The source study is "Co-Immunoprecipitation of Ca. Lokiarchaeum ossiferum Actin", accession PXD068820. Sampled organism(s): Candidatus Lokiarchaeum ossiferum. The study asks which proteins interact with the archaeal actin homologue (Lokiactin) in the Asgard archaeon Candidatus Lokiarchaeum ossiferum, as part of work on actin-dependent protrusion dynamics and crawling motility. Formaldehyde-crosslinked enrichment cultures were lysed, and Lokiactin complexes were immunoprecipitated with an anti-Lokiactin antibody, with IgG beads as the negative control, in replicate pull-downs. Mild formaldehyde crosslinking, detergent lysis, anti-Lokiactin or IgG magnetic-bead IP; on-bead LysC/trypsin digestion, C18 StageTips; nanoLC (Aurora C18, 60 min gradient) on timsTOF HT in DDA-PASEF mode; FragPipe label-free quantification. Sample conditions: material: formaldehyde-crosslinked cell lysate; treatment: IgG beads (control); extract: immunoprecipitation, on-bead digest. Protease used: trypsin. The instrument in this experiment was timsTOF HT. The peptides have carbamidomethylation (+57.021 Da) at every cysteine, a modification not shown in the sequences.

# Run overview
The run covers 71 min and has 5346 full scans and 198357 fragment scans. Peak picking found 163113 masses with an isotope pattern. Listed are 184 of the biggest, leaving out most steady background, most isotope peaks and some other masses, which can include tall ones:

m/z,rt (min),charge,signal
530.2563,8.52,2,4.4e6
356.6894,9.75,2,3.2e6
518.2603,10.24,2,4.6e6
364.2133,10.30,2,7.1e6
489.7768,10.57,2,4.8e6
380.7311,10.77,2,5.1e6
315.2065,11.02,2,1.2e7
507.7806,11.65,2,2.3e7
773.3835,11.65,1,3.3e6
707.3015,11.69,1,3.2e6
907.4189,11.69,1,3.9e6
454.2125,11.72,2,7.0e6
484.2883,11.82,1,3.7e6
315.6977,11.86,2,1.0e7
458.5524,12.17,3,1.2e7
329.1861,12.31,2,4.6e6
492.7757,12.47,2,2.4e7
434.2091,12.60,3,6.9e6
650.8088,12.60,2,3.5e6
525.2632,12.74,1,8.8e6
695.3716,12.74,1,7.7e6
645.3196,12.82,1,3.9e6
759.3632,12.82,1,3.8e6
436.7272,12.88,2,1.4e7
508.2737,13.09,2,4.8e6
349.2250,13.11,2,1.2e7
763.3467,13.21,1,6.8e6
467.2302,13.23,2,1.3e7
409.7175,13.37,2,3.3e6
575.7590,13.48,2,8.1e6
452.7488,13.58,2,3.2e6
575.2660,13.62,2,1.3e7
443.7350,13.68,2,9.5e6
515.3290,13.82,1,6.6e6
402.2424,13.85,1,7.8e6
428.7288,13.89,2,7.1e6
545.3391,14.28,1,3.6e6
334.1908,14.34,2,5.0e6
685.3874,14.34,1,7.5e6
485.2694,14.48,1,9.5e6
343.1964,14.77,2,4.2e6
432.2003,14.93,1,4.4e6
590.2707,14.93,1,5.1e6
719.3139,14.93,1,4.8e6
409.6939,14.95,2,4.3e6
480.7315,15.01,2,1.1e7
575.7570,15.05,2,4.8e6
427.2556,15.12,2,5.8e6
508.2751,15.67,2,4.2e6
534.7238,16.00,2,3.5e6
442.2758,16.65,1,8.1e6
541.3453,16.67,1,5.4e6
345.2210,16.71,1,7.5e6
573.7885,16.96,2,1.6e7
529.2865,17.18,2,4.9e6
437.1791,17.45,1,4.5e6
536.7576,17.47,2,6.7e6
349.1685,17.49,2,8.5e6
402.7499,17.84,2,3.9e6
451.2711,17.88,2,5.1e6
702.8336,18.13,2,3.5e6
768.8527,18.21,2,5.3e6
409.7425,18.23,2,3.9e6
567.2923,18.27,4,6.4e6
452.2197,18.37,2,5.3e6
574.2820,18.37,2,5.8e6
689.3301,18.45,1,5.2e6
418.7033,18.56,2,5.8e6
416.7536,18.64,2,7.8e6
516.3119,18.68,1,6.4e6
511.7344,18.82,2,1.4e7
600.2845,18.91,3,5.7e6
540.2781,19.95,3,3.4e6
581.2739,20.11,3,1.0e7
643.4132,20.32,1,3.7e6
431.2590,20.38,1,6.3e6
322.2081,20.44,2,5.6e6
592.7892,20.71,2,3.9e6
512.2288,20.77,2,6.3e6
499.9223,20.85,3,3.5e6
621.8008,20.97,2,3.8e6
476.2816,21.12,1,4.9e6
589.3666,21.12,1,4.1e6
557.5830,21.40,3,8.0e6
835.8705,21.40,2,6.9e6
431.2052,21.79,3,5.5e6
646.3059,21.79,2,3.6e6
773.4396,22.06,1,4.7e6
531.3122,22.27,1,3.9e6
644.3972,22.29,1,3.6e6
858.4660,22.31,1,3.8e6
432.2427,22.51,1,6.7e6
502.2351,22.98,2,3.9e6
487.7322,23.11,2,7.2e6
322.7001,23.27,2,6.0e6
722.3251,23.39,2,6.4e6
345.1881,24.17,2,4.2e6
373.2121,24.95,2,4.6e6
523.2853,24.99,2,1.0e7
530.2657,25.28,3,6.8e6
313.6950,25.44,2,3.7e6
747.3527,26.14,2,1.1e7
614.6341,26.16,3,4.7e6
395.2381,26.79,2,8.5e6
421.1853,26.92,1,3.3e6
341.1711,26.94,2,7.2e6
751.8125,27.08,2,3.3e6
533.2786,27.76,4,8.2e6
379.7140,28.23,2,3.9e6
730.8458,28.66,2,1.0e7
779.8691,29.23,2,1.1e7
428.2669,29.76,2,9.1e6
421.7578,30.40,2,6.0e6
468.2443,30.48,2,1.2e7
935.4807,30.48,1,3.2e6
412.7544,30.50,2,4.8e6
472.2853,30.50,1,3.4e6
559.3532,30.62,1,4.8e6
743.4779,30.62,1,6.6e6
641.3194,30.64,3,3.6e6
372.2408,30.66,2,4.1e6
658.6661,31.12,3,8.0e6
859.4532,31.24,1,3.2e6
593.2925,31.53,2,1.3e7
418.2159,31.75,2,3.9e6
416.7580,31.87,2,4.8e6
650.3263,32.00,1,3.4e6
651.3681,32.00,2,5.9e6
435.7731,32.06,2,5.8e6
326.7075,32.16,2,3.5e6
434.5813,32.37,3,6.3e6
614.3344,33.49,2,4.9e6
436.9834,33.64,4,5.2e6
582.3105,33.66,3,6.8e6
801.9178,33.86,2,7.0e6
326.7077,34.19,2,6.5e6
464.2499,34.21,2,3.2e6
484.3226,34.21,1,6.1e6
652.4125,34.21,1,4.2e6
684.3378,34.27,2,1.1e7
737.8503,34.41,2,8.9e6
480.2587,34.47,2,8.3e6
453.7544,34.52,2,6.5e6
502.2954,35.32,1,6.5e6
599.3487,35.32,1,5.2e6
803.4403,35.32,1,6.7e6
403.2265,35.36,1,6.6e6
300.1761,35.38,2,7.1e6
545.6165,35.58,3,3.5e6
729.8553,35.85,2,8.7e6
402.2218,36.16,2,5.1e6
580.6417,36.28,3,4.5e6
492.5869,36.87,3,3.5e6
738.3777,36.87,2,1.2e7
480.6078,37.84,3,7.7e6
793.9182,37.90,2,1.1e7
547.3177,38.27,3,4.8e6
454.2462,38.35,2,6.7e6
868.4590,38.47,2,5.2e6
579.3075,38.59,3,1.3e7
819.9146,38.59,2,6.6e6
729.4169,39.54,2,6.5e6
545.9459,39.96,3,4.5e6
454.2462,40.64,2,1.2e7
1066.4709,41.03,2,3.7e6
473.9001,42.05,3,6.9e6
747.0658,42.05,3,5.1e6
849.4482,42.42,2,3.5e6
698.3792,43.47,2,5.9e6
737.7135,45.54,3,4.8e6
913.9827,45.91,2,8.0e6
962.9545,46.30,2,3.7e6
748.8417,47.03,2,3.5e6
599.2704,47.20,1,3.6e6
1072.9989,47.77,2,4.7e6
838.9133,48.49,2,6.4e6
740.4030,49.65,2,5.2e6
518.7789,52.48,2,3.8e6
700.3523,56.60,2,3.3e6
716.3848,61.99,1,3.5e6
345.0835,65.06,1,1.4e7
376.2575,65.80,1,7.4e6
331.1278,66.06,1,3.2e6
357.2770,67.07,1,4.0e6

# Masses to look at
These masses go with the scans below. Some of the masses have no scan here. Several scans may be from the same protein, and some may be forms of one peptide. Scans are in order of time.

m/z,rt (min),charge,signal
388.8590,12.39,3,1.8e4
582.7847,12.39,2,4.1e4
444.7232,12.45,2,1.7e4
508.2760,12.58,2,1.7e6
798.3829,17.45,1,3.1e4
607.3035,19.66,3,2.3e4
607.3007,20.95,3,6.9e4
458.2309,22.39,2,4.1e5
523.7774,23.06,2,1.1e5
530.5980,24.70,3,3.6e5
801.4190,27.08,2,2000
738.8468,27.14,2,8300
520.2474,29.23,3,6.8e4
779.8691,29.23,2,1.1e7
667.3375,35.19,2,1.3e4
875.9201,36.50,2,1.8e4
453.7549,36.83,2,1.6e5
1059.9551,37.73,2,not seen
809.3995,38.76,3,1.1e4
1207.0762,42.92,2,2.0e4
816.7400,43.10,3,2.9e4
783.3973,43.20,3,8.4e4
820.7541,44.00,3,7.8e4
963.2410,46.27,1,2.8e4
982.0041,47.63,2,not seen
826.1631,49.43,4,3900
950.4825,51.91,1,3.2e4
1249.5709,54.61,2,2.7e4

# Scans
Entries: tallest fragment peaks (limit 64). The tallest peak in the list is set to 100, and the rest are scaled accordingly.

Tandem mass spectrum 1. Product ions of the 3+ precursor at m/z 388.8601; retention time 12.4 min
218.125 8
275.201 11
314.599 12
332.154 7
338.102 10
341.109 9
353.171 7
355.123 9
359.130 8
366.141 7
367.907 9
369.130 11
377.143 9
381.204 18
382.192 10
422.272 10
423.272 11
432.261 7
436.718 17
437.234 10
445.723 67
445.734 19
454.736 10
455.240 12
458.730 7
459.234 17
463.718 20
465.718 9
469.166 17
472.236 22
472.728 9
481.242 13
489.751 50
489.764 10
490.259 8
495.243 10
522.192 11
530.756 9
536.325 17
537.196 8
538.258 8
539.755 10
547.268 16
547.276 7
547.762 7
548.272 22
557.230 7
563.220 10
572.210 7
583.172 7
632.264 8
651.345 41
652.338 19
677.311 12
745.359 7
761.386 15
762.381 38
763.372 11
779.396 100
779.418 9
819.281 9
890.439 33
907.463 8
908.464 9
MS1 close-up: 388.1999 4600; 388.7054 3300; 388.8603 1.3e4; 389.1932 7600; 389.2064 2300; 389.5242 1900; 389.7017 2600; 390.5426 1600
Fragment matches:
536.325,y4
651.345,y5 +N(deam)
779.396,y6 +Q
907.463,y7 +Q
489.751,y8^2+ +A
547.268,y9^2+ +D
762.381,y6-17
890.439,y7-17
445.723,y7-17^2+
481.242,y8-17^2+
538.258,y9-18^2+
908.464,y7 iso1
Proposed peptide: ADAQQN(deam)KFNK
Probability: 95%
Runners-up: none close
Source protein: Immunoglobulin G-binding protein A (spa, P38507, Staphylococcus aureus), a common contaminant

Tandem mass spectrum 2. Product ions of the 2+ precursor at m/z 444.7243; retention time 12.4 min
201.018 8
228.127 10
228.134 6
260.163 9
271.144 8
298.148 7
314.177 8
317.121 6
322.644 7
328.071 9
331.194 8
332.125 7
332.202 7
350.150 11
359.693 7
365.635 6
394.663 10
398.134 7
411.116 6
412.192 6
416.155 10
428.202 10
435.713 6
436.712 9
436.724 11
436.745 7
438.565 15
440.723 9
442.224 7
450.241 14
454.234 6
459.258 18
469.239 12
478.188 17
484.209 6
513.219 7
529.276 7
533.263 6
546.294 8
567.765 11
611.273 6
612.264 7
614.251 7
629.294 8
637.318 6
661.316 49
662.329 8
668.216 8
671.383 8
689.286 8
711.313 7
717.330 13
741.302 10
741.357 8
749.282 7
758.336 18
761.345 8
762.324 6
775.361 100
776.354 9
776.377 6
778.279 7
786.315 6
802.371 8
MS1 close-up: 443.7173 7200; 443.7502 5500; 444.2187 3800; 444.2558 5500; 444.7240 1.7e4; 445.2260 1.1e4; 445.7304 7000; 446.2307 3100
Fragment matches:
260.163,y2 +P(ox)K
331.194,y3 +A
459.258,y4 +Q
546.294,y5 +S
661.316,y6 +D
775.361,y7 +N
228.134,b2 +LN
629.294,b6
314.177,y3-17
442.224,y4-17
322.644,y6-17^2+
758.336,y7-17
611.273,b6-18
612.264,b6-17
435.713,precursor-18^2+
Proposed peptide: LNDSQAP(ox)K
Probability: 75%
Runners-up: none close
Source protein: Immunoglobulin G-binding protein A (spa, P38507, Staphylococcus aureus), a common contaminant, if the peptide is right

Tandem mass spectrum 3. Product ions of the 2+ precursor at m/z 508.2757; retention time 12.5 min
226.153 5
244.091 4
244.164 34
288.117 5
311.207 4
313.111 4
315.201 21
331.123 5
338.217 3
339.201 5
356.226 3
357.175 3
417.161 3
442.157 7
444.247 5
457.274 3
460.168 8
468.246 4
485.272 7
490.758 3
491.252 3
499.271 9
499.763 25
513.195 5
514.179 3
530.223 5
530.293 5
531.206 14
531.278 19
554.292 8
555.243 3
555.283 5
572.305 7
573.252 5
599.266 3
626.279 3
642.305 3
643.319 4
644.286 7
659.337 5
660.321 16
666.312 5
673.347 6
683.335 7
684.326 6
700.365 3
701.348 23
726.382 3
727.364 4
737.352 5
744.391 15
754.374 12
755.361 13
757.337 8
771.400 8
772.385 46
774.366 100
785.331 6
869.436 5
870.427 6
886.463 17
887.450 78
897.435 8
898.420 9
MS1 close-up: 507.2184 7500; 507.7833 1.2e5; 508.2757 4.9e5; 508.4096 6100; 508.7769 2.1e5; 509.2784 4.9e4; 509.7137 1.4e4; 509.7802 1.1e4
Fragment matches:
244.164,y2 +PK
315.201,y3 +A
444.247,y4 +Q(deam)
531.278,y5 +S
660.321,y6 +E
774.366,y7 +N
887.450,y8 +L
356.226,b3 +KLN
485.272,b4 +E
572.305,b5 +S
701.348,b6 +Q(deam)
772.385,b7 +A
869.436,b8 +P
226.153,y2-18
642.305,y6-18
757.337,y7-17
870.427,y8-17
338.217,b3-18
339.201,b3-17
468.246,b4-17
554.292,b5-18
555.283,b5-17
683.335,b6-18
684.326,b6-17
754.374,b7-18
755.361,b7-17
457.274,a4
744.391,a7
499.271,precursor-18^2+
499.763,precursor-17^2+
244.091,internal-NE
331.123,internal-NES
357.175,internal-LNE
417.161,internal-ESQ(deam)A
460.168,internal-NESQ(deam)
Proposed peptide: KLNESQ(deam)APK
Probability: 99%
Runners-up: none close
Source protein: Immunoglobulin G-binding protein A (spa, P38507, Staphylococcus aureus), a common contaminant

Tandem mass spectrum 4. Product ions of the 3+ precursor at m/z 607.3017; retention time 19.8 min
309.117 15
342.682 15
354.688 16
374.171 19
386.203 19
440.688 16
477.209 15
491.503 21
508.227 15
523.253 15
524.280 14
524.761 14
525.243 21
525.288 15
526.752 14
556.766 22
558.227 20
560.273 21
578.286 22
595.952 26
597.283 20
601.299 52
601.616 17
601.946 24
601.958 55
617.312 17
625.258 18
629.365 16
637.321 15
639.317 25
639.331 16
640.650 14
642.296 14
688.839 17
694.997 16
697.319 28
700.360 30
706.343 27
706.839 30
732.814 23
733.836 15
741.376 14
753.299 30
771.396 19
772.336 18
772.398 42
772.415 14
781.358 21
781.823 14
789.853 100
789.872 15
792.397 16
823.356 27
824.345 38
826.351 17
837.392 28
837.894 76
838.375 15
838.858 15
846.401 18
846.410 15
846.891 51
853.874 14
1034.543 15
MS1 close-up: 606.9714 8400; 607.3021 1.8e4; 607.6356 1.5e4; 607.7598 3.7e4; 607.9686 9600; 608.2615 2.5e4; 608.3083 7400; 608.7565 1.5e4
Fragment matches:
523.253,y4
753.299,y6 +DN(deam)
824.345,y7 +A
525.243,y9^2+ +PK
789.853,y14^2+
846.401,y15^2+ +L
700.360,b6
771.396,b7 +A
386.203,b7^2+
706.343,b13^2+
837.392,b15^2+ +FN(deam)
837.894,y15-17^2+
525.288,b10-18^2+
601.299,precursor-18^3+
601.616,precursor-17^3+
601.946,precursor-17^3+ iso1
706.839,b13^2+ iso1
Proposed peptide: KLNESQAPKADN(deam)NFN(deam)K
Probability: 55%
Runners-up: KLNESQAPKADN(deam)N(deam)FNK - 30%; KLNESQAPKADNN(deam)FN(deam)K - 10%
Source protein: Immunoglobulin G-binding protein A (spa, P38507, Staphylococcus aureus), a common contaminant

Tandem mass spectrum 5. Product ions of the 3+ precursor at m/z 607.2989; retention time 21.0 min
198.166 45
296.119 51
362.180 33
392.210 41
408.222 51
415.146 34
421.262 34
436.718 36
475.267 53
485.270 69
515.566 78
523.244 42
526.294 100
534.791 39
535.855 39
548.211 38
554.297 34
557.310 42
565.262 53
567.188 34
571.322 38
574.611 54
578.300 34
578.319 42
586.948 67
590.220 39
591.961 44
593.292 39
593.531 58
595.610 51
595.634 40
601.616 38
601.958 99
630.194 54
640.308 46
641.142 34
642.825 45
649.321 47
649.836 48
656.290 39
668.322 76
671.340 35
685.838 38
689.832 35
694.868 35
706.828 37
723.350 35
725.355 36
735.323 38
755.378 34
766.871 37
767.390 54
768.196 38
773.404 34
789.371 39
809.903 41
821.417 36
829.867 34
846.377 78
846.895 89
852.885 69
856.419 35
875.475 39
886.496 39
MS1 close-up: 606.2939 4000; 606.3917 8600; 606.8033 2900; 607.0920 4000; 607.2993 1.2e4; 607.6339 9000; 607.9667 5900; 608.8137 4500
Fragment matches: no assignments
Proposed peptide: unidentified

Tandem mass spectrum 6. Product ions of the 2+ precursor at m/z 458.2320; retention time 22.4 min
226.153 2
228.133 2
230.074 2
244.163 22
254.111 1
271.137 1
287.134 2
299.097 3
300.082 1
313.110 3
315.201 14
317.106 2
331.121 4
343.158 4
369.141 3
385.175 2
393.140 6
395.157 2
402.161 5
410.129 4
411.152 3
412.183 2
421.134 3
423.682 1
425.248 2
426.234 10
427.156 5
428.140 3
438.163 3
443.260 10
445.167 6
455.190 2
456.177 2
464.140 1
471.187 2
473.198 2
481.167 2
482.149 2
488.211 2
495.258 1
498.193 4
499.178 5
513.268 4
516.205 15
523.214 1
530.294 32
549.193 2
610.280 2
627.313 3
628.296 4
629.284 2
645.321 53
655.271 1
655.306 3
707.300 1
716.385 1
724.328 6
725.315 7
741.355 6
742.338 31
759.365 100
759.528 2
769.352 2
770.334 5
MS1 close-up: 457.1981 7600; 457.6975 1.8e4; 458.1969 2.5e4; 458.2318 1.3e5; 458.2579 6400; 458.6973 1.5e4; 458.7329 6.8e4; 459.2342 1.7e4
Fragment matches:
244.163,y2 +PK
315.201,y3 +A
443.260,y4 +Q
530.294,y5 +S
645.321,y6 +D
759.365,y7 +N
271.137,b2 +(carb)-LN
473.198,b4 +DS
769.352,b7 +QAP
226.153,y2-18
425.248,y4-18
426.234,y4-17
513.268,y5-17
627.313,y6-18
628.296,y6-17
741.355,y7-18
742.338,y7-17
254.111,b2-17
369.141,b3-17
455.190,b4-18
456.177,b4-17
655.271,b6-17
287.134,internal-SQA
331.121,internal-DSQ
402.161,internal-DSQA
445.167,internal-NDSQ
Proposed peptide: (carb)-LNDSQAPK
Probability: 55%
Runners-up: none close
Source protein: Immunoglobulin G-binding protein A (spa, P38507, Staphylococcus aureus), a common contaminant, if the peptide is right

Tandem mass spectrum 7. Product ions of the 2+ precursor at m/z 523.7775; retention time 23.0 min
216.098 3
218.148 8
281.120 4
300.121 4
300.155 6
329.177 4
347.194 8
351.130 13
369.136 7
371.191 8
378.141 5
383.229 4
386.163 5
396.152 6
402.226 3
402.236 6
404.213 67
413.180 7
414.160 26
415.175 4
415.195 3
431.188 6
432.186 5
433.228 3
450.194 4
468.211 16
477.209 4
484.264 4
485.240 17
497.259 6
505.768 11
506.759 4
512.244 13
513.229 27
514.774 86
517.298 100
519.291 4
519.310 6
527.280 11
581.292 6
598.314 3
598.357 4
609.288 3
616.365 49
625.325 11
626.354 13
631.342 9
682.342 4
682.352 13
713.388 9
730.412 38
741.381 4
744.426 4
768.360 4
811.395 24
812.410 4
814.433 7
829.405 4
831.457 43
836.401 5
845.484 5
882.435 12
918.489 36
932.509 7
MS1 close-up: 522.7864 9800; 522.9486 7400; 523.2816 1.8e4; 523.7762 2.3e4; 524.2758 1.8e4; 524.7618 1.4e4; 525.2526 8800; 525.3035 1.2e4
Fragment matches:
218.148,y2 +AK
347.194,y3 +E
404.213,y4 +G
517.298,y5 +L
616.365,y6 +V
730.412,y7 +N
831.457,y8 +T
918.489,y9 +S
216.098,b2 +QS
431.188,b4 +TN
829.405,b8
598.357,y6-18
713.388,y7-17
814.433,y8-17
300.121,b3-17
413.180,b4-18
414.160,b4-17
512.244,b5-18
513.229,b5-17
625.325,b6-18
682.352,b7-18
811.395,b8-18
882.435,b9-18
514.774,precursor-18^2+
300.155,internal-LGE
371.191,internal-LGEA
Proposed peptide: QSTNVLGEAK
Probability: 99%
Runners-up: none close
Source protein: Immunoglobulin G-binding protein A (spa, P38507, Staphylococcus aureus), a common contaminant

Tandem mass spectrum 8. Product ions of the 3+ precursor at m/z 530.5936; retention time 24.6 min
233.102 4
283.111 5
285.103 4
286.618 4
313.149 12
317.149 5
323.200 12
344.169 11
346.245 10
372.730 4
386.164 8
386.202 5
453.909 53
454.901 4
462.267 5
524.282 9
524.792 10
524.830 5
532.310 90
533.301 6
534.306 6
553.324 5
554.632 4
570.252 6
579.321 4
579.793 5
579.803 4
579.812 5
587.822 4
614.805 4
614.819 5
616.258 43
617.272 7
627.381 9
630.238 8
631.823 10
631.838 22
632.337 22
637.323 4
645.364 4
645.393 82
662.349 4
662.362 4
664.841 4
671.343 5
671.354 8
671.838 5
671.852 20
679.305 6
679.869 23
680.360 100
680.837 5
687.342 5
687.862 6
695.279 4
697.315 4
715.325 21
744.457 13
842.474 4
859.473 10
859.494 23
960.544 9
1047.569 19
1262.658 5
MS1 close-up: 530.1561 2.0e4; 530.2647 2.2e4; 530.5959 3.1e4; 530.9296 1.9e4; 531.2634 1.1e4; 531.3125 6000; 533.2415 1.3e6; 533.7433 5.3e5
Fragment matches:
346.245,y3 +AKK
532.310,y5 +GE
645.393,y6 +L
323.200,y6^2+
744.457,y7 +V
372.730,y7^2+
859.494,y8 +N(deam)
960.544,y9 +T
1047.569,y10 +S
524.282,y10^2+
1262.658,y12 +SQ
631.838,y12^2+
680.360,y13^2+ +P
453.909,y13^3+
630.238,b6
627.381,y6-18
842.474,y8-17
579.321,y11-18^2+
579.803,y11-17^2+
671.354,y13-18^2+
671.852,y13-17^2+
313.149,internal-PSQ
386.202,internal-GEAK
616.258,internal-PSQSTN(deam)
632.337,y12^2+ iso1
Proposed peptide: DDPSQSTN(deam)VLGEAKK
Probability: 99%
Runners-up: none close
Source protein: Immunoglobulin G-binding protein A (spa, P38507, Staphylococcus aureus), a common contaminant

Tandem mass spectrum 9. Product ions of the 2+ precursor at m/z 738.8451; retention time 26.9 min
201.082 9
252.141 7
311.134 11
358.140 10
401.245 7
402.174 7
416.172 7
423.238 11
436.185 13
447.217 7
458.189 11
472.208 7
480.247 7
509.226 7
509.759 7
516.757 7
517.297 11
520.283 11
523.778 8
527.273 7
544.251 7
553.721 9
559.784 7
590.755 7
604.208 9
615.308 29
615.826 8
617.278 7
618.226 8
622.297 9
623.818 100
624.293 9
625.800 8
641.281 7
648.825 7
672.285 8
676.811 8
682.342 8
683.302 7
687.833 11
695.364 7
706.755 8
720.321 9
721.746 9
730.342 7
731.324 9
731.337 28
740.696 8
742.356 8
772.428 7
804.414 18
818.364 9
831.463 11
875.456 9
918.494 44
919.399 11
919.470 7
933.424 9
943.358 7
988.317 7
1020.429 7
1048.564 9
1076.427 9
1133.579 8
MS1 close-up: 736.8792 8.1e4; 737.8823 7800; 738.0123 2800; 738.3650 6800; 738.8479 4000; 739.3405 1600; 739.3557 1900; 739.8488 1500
Fragment matches:
517.297,y5
831.463,y8 +TNV
918.494,y9 +S
523.778,y10^2+ +Q
1133.579,y11 +S
623.818,y12^2+ +P(ox)
615.308,y12-17^2+
943.358,b9-17
Proposed peptide: DDP(ox)SQSTNVLGEAK
Probability: 40%
Runners-up: none close
Source protein: Immunoglobulin G-binding protein A (spa, P38507, Staphylococcus aureus), a common contaminant, if the peptide is right

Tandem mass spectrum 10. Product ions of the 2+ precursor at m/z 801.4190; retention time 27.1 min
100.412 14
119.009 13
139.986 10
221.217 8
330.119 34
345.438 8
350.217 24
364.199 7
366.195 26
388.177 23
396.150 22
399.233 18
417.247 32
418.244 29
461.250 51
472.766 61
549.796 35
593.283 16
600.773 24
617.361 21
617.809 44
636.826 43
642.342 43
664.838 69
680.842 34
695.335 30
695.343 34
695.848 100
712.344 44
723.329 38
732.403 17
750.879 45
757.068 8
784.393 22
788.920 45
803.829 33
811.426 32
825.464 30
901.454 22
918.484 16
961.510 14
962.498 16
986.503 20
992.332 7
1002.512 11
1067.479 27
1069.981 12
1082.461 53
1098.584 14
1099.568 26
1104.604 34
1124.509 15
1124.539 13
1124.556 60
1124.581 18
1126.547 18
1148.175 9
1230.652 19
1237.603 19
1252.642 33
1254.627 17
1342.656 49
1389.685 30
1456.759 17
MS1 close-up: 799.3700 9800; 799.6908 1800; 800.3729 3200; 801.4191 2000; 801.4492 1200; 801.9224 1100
Fragment matches:
417.247,y4
617.361,y6 +IS
732.403,y7 +D
961.510,y9 +TQ
1124.556,y10 +Y
1389.685,y12 +HQ
695.343,y12^2+
350.217,b3 +LVH
399.233,y4-18
617.809,y11-18^2+
461.250,b4-17
Proposed peptide: LVHQYTQDISGNVK
Probability: 99%
Runners-up: none close
Source protein: HTH cro/C1-type domain-containing protein (NEF87_000566, A0ABY6HP25)

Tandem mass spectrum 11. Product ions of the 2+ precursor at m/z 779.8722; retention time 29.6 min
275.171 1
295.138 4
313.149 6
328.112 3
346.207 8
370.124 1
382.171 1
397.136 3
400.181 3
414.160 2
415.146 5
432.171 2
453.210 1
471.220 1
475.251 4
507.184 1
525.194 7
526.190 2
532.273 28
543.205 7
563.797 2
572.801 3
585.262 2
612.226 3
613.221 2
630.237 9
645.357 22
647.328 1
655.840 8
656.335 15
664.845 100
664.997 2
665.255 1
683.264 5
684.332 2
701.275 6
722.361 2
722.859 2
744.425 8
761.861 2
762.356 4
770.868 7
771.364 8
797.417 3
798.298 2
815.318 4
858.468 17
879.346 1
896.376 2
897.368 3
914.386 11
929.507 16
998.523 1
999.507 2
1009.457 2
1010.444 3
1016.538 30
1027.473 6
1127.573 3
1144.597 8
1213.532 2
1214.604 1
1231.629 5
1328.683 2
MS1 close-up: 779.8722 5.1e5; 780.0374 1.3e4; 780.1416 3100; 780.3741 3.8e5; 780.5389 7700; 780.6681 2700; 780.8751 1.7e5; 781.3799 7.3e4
Fragment matches:
275.171,y2 +QK
346.207,y3 +A
475.251,y4 +E
532.273,y5 +G
645.357,y6 +L
744.425,y7 +V
858.468,y8 +N
929.507,y9 +A
1016.538,y10 +S
1144.597,y11 +Q
572.801,y11^2+
1231.629,y12 +S
1328.683,y13 +P
664.845,y13^2+
722.361,y14^2+ +D
328.112,b3 +DDP
415.146,b4 +S
543.205,b5 +Q
630.237,b6 +S
701.275,b7 +A
815.318,b8 +N
914.386,b9 +V
1027.473,b10 +L
1213.532,b12 +GE
998.523,y10-18
999.507,y10-17
1127.573,y11-17
563.797,y11-18^2+
1214.604,y12-17
655.840,y13-18^2+
656.335,y13-17^2+
397.136,b4-18
525.194,b5-18
612.226,b6-18
683.264,b7-18
798.298,b8-17
896.376,b9-18
897.368,b9-17
1009.457,b10-18
1010.444,b10-17
770.868,precursor-18^2+
771.364,precursor-17^2+
295.138,internal-PSQ-18
313.149,internal-PSQ
400.181,internal-PSQS
471.220,internal-PSQSA
585.262,internal-PSQSAN
722.859,y14^2+ iso1
Proposed peptide: DDPSQSANVLGEAQK
Probability: 99%
Runners-up: none close
Source protein: Immunoglobulin G-binding protein A (spa, P38507, Staphylococcus aureus), a common contaminant

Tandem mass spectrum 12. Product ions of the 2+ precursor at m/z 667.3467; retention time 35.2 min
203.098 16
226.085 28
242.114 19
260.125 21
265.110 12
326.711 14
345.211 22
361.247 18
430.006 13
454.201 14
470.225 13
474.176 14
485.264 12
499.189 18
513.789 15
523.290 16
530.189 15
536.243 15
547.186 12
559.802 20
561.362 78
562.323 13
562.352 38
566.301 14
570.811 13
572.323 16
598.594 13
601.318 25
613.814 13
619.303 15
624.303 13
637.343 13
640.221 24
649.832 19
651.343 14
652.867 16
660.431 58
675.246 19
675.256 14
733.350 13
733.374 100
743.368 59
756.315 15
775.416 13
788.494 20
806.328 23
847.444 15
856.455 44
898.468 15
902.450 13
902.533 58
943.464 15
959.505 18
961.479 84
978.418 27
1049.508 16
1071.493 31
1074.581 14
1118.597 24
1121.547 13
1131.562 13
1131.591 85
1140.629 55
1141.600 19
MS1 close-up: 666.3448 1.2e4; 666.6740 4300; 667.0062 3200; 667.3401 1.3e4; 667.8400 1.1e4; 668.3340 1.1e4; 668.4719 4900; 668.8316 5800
Fragment matches:
733.374,y6
961.479,y8 +DI
1074.581,y9 +I
1131.591,y10 +G
566.301,y10^2+
260.125,b3 +TTG
601.318,b6 +IDI
943.464,y8-18
242.114,b3-18
470.225,b5-18
Proposed peptide: TTGIDISEEQIK
Probability: 90%
Runners-up: none close
Source protein: 2-methoxy-6-polyprenyl-1,4-benzoquinol methylase, mitochondrial (NEF87_003169, A0ABY6HTP7)

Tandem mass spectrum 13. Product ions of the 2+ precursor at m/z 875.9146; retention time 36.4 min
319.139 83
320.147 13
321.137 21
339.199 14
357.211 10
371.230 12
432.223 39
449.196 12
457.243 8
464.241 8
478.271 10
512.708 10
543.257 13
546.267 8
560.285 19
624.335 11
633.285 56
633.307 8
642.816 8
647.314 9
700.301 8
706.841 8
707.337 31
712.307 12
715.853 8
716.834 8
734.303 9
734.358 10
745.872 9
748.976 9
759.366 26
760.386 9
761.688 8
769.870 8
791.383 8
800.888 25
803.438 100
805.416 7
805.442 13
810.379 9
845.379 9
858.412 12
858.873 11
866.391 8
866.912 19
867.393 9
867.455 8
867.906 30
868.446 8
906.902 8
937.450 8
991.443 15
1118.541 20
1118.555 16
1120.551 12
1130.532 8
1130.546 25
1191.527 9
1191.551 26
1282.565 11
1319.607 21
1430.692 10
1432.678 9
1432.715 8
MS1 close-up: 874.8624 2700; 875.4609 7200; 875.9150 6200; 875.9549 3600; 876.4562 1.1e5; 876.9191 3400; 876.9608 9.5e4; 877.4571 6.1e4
Fragment matches:
321.137,y3 +STN
449.196,y4 +Q
633.285,y6 +PS
991.443,y9 +KDD
1191.551,y11 +SL
1319.607,y12 +Q
1432.678,y13 +I
319.139,b3 +NGF
432.223,b4 +I
560.285,b5 +Q
647.314,b6 +S
760.386,b7 +L
1118.541,b10 +KDD
1430.692,b13 +PSQ
715.853,b13^2+
759.366,b14^2+ +S
810.379,y15-17^2+
543.257,b5-17
642.816,b12-18^2+
706.841,b13-18^2+
707.337,b13-17^2+
800.888,b15-18^2+
866.912,precursor-18^2+
867.393,precursor-17^2+
357.211,internal-LKD
Proposed peptide: NGFIQSLKDDPSQSTN
Probability: 99%
Runners-up: none close
Source protein: Immunoglobulin G-binding protein A (spa, P38507, Staphylococcus aureus), a common contaminant

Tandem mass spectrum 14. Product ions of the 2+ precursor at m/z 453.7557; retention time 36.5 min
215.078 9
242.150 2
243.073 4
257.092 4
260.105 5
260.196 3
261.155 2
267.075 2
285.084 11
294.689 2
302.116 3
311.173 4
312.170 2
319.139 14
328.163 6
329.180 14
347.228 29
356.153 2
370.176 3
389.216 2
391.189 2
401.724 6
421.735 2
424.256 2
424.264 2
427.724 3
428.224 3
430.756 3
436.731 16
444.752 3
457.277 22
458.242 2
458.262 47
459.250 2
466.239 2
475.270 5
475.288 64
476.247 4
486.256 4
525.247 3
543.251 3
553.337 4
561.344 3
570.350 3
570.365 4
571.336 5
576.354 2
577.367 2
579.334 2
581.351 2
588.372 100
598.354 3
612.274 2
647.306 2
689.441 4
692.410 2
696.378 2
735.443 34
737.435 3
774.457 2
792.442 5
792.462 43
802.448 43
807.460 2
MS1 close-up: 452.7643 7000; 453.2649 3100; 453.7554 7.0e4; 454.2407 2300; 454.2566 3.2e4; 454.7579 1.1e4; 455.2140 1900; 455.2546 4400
Compared with scan 13, this peptide measures about 844.32 Da lighter. The peaks in common include that scan's b3 and b6. Shifted by that mass: that scan's y11 to 347.228 (y3 here), y12 to 475.288 (y4 here), y13 to 588.372 (y5 here).
Fragment matches:
260.196,y2 +LK
347.228,y3 +S
475.288,y4 +Q
588.372,y5 +I
294.689,y5^2+
735.443,y6 +F
792.462,y7 +G
319.139,b3 +NGF
647.306,b6 +IQS
457.277,y4-18
458.262,y4-17
570.365,y5-18
774.457,y7-18
302.116,b3-17
543.251,b5-17
444.752,precursor-18^2+
242.150,internal-IQ
311.173,internal-IQS-18
329.180,internal-IQS
389.216,internal-FIQ
476.247,internal-FIQS
Proposed peptide: NGFIQSLK
Probability: 99%
Runners-up: none close
Source protein: Immunoglobulin G-binding protein A (spa, P38507, Staphylococcus aureus), a common contaminant

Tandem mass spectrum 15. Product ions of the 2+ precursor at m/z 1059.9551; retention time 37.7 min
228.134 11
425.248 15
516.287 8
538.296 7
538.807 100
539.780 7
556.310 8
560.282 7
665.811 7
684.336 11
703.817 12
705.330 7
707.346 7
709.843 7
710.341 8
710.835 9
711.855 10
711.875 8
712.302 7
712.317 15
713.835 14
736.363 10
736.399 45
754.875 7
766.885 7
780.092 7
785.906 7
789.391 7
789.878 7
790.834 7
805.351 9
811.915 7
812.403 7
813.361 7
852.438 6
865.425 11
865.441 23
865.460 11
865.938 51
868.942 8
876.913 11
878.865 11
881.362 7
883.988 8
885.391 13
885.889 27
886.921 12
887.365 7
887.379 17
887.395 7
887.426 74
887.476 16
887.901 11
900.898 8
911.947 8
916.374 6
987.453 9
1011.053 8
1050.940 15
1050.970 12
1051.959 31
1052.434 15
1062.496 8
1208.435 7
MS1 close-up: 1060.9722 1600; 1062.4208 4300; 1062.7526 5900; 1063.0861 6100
Fragment matches: no assignments
Proposed peptide: unknown

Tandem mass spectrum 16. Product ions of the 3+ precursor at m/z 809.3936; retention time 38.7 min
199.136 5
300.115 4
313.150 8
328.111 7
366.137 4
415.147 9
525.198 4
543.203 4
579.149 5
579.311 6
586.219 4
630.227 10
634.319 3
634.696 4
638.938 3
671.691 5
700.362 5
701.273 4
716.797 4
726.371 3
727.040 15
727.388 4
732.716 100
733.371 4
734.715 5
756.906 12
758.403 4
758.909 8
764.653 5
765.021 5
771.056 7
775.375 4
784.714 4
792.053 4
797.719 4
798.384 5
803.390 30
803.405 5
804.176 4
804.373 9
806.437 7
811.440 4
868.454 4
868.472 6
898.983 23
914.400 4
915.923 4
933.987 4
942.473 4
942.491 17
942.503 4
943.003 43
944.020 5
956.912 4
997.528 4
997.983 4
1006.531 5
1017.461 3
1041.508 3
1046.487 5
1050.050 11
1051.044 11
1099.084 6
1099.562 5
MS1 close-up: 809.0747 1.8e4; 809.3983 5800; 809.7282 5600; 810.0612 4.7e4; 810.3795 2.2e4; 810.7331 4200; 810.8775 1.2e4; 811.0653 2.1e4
Fragment matches:
700.362,y13^2+
756.906,y14^2+ +L
806.437,y15^2+ +V
898.983,y17^2+ +AN
942.491,y18^2+ +S
1006.531,y19^2+ +Q
1050.050,y20^2+ +S
732.716,y21^3+ +P
771.056,y22^3+ +D
328.111,b3 +DDP
415.147,b4 +S
543.203,b5 +Q
630.227,b6 +S
701.273,b7 +A
914.400,b9 +NV
868.454,y8-18
997.528,y9-17
933.987,y18-17^2+
1041.508,y20-17^2+
525.198,b5-18
300.115,a3
803.390,precursor-18^3+
313.150,internal-PSQ
Proposed peptide: DDPSQSANVLGEAQKLND(me)SQAPK
Probability: 15%
Runners-up: DDPSQSANVLGEAQK(me)LNDSQAPK - 15%
Source protein: Immunoglobulin G-binding protein A (spa, P38507, Staphylococcus aureus), a common contaminant, if the peptide is right

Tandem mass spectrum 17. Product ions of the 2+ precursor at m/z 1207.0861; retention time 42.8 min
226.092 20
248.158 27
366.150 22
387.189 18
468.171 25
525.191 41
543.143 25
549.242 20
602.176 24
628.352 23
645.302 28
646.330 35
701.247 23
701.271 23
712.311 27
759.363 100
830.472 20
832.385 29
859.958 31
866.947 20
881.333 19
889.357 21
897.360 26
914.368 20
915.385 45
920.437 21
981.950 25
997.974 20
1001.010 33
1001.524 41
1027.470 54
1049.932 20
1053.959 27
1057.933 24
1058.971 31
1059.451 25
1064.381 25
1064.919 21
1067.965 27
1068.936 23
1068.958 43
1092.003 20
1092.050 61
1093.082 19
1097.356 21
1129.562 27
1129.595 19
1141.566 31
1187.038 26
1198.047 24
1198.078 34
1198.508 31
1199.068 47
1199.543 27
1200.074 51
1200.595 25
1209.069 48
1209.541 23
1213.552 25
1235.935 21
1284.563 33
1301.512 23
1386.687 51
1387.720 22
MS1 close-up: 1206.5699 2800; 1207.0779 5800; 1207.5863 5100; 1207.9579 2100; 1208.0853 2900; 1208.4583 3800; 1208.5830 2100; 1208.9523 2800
Fragment matches: no assignments
Proposed peptide: none found

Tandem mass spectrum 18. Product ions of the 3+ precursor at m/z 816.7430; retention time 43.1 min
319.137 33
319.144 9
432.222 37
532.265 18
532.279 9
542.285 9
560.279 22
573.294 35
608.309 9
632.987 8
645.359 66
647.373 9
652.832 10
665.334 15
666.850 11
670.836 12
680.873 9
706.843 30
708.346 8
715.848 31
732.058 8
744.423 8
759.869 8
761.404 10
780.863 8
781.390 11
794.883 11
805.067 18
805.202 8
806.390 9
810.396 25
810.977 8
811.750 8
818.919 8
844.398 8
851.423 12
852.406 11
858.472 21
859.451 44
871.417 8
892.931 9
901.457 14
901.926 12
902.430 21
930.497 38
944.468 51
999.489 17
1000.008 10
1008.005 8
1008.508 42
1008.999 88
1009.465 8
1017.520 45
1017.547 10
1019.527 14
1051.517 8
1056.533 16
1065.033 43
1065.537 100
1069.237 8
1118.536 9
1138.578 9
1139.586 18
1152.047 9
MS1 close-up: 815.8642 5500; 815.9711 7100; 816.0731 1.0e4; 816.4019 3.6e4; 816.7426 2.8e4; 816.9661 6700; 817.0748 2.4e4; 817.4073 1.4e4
Fragment matches:
859.451,y8
930.497,y9 +A
1017.520,y10 +S
573.294,y11^2+ +Q
665.334,y13^2+ +PS
844.398,y16^2+ +KDD
944.468,y18^2+ +SL
1008.508,y19^2+ +Q
1065.033,y20^2+ +I
1138.578,y21^2+ +F
319.137,b3 +NGF
432.222,b4 +I
560.279,b5 +Q
1118.536,b10
608.309,b11^2+ +P
715.848,b13^2+ +SQ
794.883,b15^2+ +SA
901.457,b17^2+ +NV
999.489,y19-18^2+
1056.533,y20-17^2+
706.843,b13-18^2+
892.931,b17-17^2+
810.396,precursor-18^3+
1065.537,y20^2+ iso1
Proposed peptide: NGFIQSLKDDPSQSANVLGEAQ(deam)K selected as M+1
Probability: 70%
Runners-up: NGFIQ(deam)SLKDDPSQSAN(deam)VLGEAQK - 15%
Source protein: Immunoglobulin G-binding protein A (spa, P38507, Staphylococcus aureus), a common contaminant

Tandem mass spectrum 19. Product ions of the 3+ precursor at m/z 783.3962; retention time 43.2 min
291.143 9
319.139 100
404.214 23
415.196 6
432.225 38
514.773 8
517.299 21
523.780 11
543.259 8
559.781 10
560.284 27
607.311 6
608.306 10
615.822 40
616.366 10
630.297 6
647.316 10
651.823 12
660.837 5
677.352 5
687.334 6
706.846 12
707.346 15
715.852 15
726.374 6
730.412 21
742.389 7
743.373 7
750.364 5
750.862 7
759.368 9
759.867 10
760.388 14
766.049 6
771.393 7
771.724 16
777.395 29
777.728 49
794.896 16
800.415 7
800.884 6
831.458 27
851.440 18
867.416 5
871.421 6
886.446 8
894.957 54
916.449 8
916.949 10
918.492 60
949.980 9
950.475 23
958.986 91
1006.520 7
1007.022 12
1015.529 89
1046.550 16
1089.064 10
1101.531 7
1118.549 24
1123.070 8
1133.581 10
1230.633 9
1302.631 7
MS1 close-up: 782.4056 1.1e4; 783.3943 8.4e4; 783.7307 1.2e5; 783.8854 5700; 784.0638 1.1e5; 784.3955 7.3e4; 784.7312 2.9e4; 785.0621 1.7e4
Against scan 13, this peptide measures about 597.35 Da heavier. Recurring here: scan 13's b3, b4, b5, b6, b10, b13^2+ and b14^2+. Moved by the same mass: scan 13's y3 to 918.492 (y9 here), y4 to 1046.550 (y10 here), y6 to 1230.633 (y12 here).
Fragment matches:
404.214,y4
517.299,y5 +L
616.366,y6 +V
730.412,y7 +N
831.458,y8 +T
918.492,y9 +S
1046.550,y10 +Q
523.780,y10^2+
1133.581,y11 +S
1230.633,y12 +P
615.822,y12^2+
794.896,y15^2+ +KDD
851.440,y16^2+ +L
894.957,y17^2+ +S
958.986,y18^2+ +Q
1015.529,y19^2+ +I
677.352,y19^3+
1089.064,y20^2+ +F
726.374,y20^3+
319.139,b3 +NGF
432.225,b4 +I
560.284,b5 +Q
647.316,b6 +S
1118.549,b10
559.781,b10^2+
608.306,b11^2+ +P
1302.631,b12 +S
651.823,b12^2+
715.852,b13^2+ +Q
759.368,b14^2+ +S
916.449,b17^2+ +TNV
1101.531,b21^2+
514.773,y10-18^2+
607.311,y12-17^2+
886.446,y17-17^2+
949.980,y18-18^2+
950.475,y18-17^2+
1006.520,y19-18^2+
1007.022,y19-17^2+
415.196,b4-17
543.259,b5-17
630.297,b6-17
742.389,b7-18
743.373,b7-17
706.846,b13-18^2+
750.364,b14-18^2+
750.862,b14-17^2+
800.884,b15-18^2+
291.143,a3
777.395,precursor-18^3+
777.728,precursor-17^3+
707.346,b13-18^2+ iso1
759.867,b14^2+ iso1
916.949,b17^2+ iso1
Proposed peptide: NGFIQSLKDDPSQSTNVLGEAK
Probability: 99%
Runners-up: none close
Source protein: Immunoglobulin G-binding protein A (spa, P38507, Staphylococcus aureus), a common contaminant

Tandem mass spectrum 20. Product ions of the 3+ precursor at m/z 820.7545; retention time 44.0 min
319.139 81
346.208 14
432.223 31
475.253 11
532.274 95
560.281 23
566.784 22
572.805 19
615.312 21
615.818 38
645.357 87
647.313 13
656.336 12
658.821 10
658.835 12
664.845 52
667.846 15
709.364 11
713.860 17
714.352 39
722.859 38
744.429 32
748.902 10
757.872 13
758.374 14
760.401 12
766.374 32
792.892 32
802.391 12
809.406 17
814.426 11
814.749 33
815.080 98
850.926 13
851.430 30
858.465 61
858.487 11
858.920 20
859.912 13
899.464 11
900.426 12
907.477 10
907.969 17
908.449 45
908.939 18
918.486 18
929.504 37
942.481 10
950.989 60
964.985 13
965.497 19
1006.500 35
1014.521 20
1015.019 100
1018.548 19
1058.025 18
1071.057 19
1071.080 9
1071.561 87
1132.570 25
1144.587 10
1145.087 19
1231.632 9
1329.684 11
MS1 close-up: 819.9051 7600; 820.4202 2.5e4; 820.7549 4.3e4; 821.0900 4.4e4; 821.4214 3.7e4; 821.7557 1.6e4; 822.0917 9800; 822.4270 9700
Fragment matches: no assignments
Proposed peptide: no confident match

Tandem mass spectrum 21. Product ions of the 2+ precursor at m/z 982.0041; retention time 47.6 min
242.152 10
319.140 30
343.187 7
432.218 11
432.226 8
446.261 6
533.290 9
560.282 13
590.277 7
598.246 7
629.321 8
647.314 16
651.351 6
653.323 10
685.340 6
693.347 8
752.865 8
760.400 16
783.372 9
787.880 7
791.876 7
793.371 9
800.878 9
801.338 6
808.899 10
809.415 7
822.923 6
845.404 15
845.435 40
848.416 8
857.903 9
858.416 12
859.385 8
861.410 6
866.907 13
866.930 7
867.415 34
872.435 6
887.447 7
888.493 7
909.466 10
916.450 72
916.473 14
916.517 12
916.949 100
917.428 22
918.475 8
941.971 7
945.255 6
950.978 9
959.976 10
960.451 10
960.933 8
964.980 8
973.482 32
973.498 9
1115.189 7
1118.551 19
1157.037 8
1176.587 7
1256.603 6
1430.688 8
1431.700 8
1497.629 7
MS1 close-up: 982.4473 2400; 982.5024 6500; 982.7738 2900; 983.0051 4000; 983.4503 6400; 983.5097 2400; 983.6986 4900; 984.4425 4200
Relative to scan 13, the neutral mass is about 212.18 Da heavier. The peaks in common include scan 13's b3, b4, b5, b6, b7, b10 and b13.
Fragment matches:
446.261,y4
533.290,y5 +S
845.435,y8 +PSQ
960.451,y9 +D
822.923,y15^2+
319.140,b3 +NGF
432.226,b4 +I
560.282,b5 +Q
647.314,b6 +S
760.400,b7 +L
888.493,b8 +K
1118.551,b10 +DD
1430.688,b13 +PSQ
866.907,b16^2+ +STN
916.450,b17^2+ +V
693.347,y13-18^2+
887.447,y16-18^2+
800.878,b15-18^2+
857.903,b16-18^2+
973.482,precursor-17^2+
242.152,internal-IQ
916.949,b17^2+ iso1
1431.700,b13 iso1
Proposed peptide: NGFIQSLKDDPSQSTNVL
Probability: 99%
Runners-up: none close
Source protein: Immunoglobulin G-binding protein A (spa, P38507, Staphylococcus aureus), a common contaminant

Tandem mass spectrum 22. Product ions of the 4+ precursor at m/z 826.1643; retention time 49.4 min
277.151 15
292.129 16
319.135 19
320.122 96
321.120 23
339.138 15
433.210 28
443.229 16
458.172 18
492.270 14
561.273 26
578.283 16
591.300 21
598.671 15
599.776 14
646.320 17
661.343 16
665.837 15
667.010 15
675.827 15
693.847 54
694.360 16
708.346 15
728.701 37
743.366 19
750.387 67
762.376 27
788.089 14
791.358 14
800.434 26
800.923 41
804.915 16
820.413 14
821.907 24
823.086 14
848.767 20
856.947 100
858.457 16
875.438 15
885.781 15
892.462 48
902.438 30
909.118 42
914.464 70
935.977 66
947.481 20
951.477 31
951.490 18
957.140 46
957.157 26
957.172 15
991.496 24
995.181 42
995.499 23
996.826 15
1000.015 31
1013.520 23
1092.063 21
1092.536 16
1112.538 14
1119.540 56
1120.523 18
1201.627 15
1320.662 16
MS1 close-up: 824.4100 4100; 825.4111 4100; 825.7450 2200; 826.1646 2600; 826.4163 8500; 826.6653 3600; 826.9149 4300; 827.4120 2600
Fragment matches:
693.847,y13^2+
750.387,y14^2+ +L
856.947,y16^2+ +NV
892.462,y17^2+ +A
935.977,y18^2+ +S
1000.015,y19^2+ +Q
667.010,y19^3+
1092.063,y21^2+ +PS
914.464,y26^3+
957.140,y27^3+ +Q
320.122,b3 +N(deam)GF
433.210,b4 +I
561.273,b5 +Q
1119.540,b10
492.270,y9-17^2+
1112.538,y10-17
991.496,y19-17^2+
743.366,b7-18
1320.662,b25-17^2+
292.129,a3
821.907,precursor-17^4+
Proposed peptide: N(deam)GFIQSLKDDPSQSANVLGEAQ(deam)KLNDSQAPK
Probability: 35%
Runners-up: N(deam)GFIQSLKDDPSQSANVLGEAQKLNDSQ(deam)APK - 30%; N(deam)GFIQSLKDDPSQSANVLGEAQKLN(deam)DSQAPK - 25%
Source protein: Immunoglobulin G-binding protein A (spa, P38507, Staphylococcus aureus), a common contaminant

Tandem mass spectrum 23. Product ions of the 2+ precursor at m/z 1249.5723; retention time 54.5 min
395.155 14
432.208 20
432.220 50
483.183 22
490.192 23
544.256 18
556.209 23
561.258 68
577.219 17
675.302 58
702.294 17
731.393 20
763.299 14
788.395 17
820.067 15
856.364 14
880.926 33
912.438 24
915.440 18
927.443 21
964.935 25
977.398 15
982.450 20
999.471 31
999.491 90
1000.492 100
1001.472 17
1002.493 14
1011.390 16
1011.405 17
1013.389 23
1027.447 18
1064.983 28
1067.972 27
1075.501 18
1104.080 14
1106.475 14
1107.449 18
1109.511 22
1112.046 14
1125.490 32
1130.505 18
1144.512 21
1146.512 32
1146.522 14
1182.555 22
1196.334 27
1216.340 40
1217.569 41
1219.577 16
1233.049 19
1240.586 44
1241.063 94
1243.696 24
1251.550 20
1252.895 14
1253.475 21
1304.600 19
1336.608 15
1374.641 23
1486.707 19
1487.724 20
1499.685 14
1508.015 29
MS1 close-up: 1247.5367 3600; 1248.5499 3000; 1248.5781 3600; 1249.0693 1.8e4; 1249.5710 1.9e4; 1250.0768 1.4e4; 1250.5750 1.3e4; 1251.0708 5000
Fragment matches:
432.220,y3 +EQR
561.258,y4 +E
675.302,y5 +N
788.395,y6 +L
999.491,y8 +PN
1146.522,y9 +M(ox)
1486.707,y12 +ILN
1125.490,b9
982.450,y8-17
880.926,y14-18^2+
556.209,b5-17
702.294,b6-18
1217.569,precursor-64^2+
1240.586,precursor-18^2+
1241.063,precursor-17^2+
1000.492,y8 iso1
Proposed peptide: (carb)-DQQSAFYEILNM(ox)PNLNEEQR
Probability: 30%
Runners-up: none close
Source protein: Immunoglobulin G-binding protein A (spa, P38507, Staphylococcus aureus), a common contaminant, if the peptide is right

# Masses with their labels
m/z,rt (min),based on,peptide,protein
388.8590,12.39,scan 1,ADAQQN(deam)KFNK,"spa of Staphylococcus aureus, a contaminant"
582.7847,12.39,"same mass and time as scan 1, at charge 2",ADAQQN(deam)KFNK,"spa of Staphylococcus aureus, a contaminant"
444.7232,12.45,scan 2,LNDSQAP(ox)K (uncertain),"spa of Staphylococcus aureus, a contaminant, if the peptide is right"
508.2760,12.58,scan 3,KLNESQ(deam)APK,"spa of Staphylococcus aureus, a contaminant"
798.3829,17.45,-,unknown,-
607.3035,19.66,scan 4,KLNESQAPKADN(deam)NFN(deam)K (site uncertain),"spa of Staphylococcus aureus, a contaminant"
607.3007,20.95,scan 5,unknown,-
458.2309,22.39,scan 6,(carb)-LNDSQAPK (uncertain),"spa of Staphylococcus aureus, a contaminant, if the peptide is right"
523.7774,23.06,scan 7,QSTNVLGEAK,"spa of Staphylococcus aureus, a contaminant"
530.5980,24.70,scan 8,DDPSQSTN(deam)VLGEAKK,"spa of Staphylococcus aureus, a contaminant"
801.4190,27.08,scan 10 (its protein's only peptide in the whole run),LVHQYTQDISGNVK,HTH cro/C1-type domain-containing protein (A0ABY6HP25) (rests on one peptide)
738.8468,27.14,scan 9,DDP(ox)SQSTNVLGEAK (only a guess),"spa of Staphylococcus aureus, a contaminant, if the peptide is right"
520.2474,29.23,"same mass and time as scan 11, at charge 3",DDPSQSANVLGEAQK,"spa of Staphylococcus aureus, a contaminant"
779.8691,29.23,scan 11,DDPSQSANVLGEAQK,"spa of Staphylococcus aureus, a contaminant"
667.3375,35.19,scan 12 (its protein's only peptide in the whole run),TTGIDISEEQIK,"2-methoxy-6-polyprenyl-1,4-benzoquinol methylase, mitochondrial (A0ABY6HTP7) (rests on one peptide)"
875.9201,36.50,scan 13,NGFIQSLKDDPSQSTN,"spa of Staphylococcus aureus, a contaminant"
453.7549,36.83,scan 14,NGFIQSLK,"spa of Staphylococcus aureus, a contaminant"
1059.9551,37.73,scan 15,unknown,-
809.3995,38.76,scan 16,DDPSQSANVLGEAQKLND(me)SQAPK (only a guess),"spa of Staphylococcus aureus, a contaminant, if the peptide is right"
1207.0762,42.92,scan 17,unknown,-
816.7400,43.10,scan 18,NGFIQSLKDDPSQSANVLGEAQ(deam)K selected as M+1 (modification uncertain),"spa of Staphylococcus aureus, a contaminant"
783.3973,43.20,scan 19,NGFIQSLKDDPSQSTNVLGEAK,"spa of Staphylococcus aureus, a contaminant"
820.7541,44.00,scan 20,unknown,-
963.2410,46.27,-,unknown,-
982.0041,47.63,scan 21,NGFIQSLKDDPSQSTNVL,"spa of Staphylococcus aureus, a contaminant"
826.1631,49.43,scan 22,N(deam)GFIQSLKDDPSQSANVLGEAQ(deam)KLNDSQAPK (site uncertain),"spa of Staphylococcus aureus, a contaminant"
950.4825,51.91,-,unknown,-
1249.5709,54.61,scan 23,(carb)-DQQSAFYEILNM(ox)PNLNEEQR (only a guess),"spa of Staphylococcus aureus, a contaminant, if the peptide is right"

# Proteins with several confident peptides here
- Scans 1, 3, 4, 7, 8, 11, 13, 14, 18, 19, 21 and 22: 12 peptides of Immunoglobulin G-binding protein A (spa, P38507, Staphylococcus aureus), a common contaminant. These scans cover residues 62-102 and 123-160 of its 508 residues. Scans 2, 6, 9, 16 and 23 may belong here too.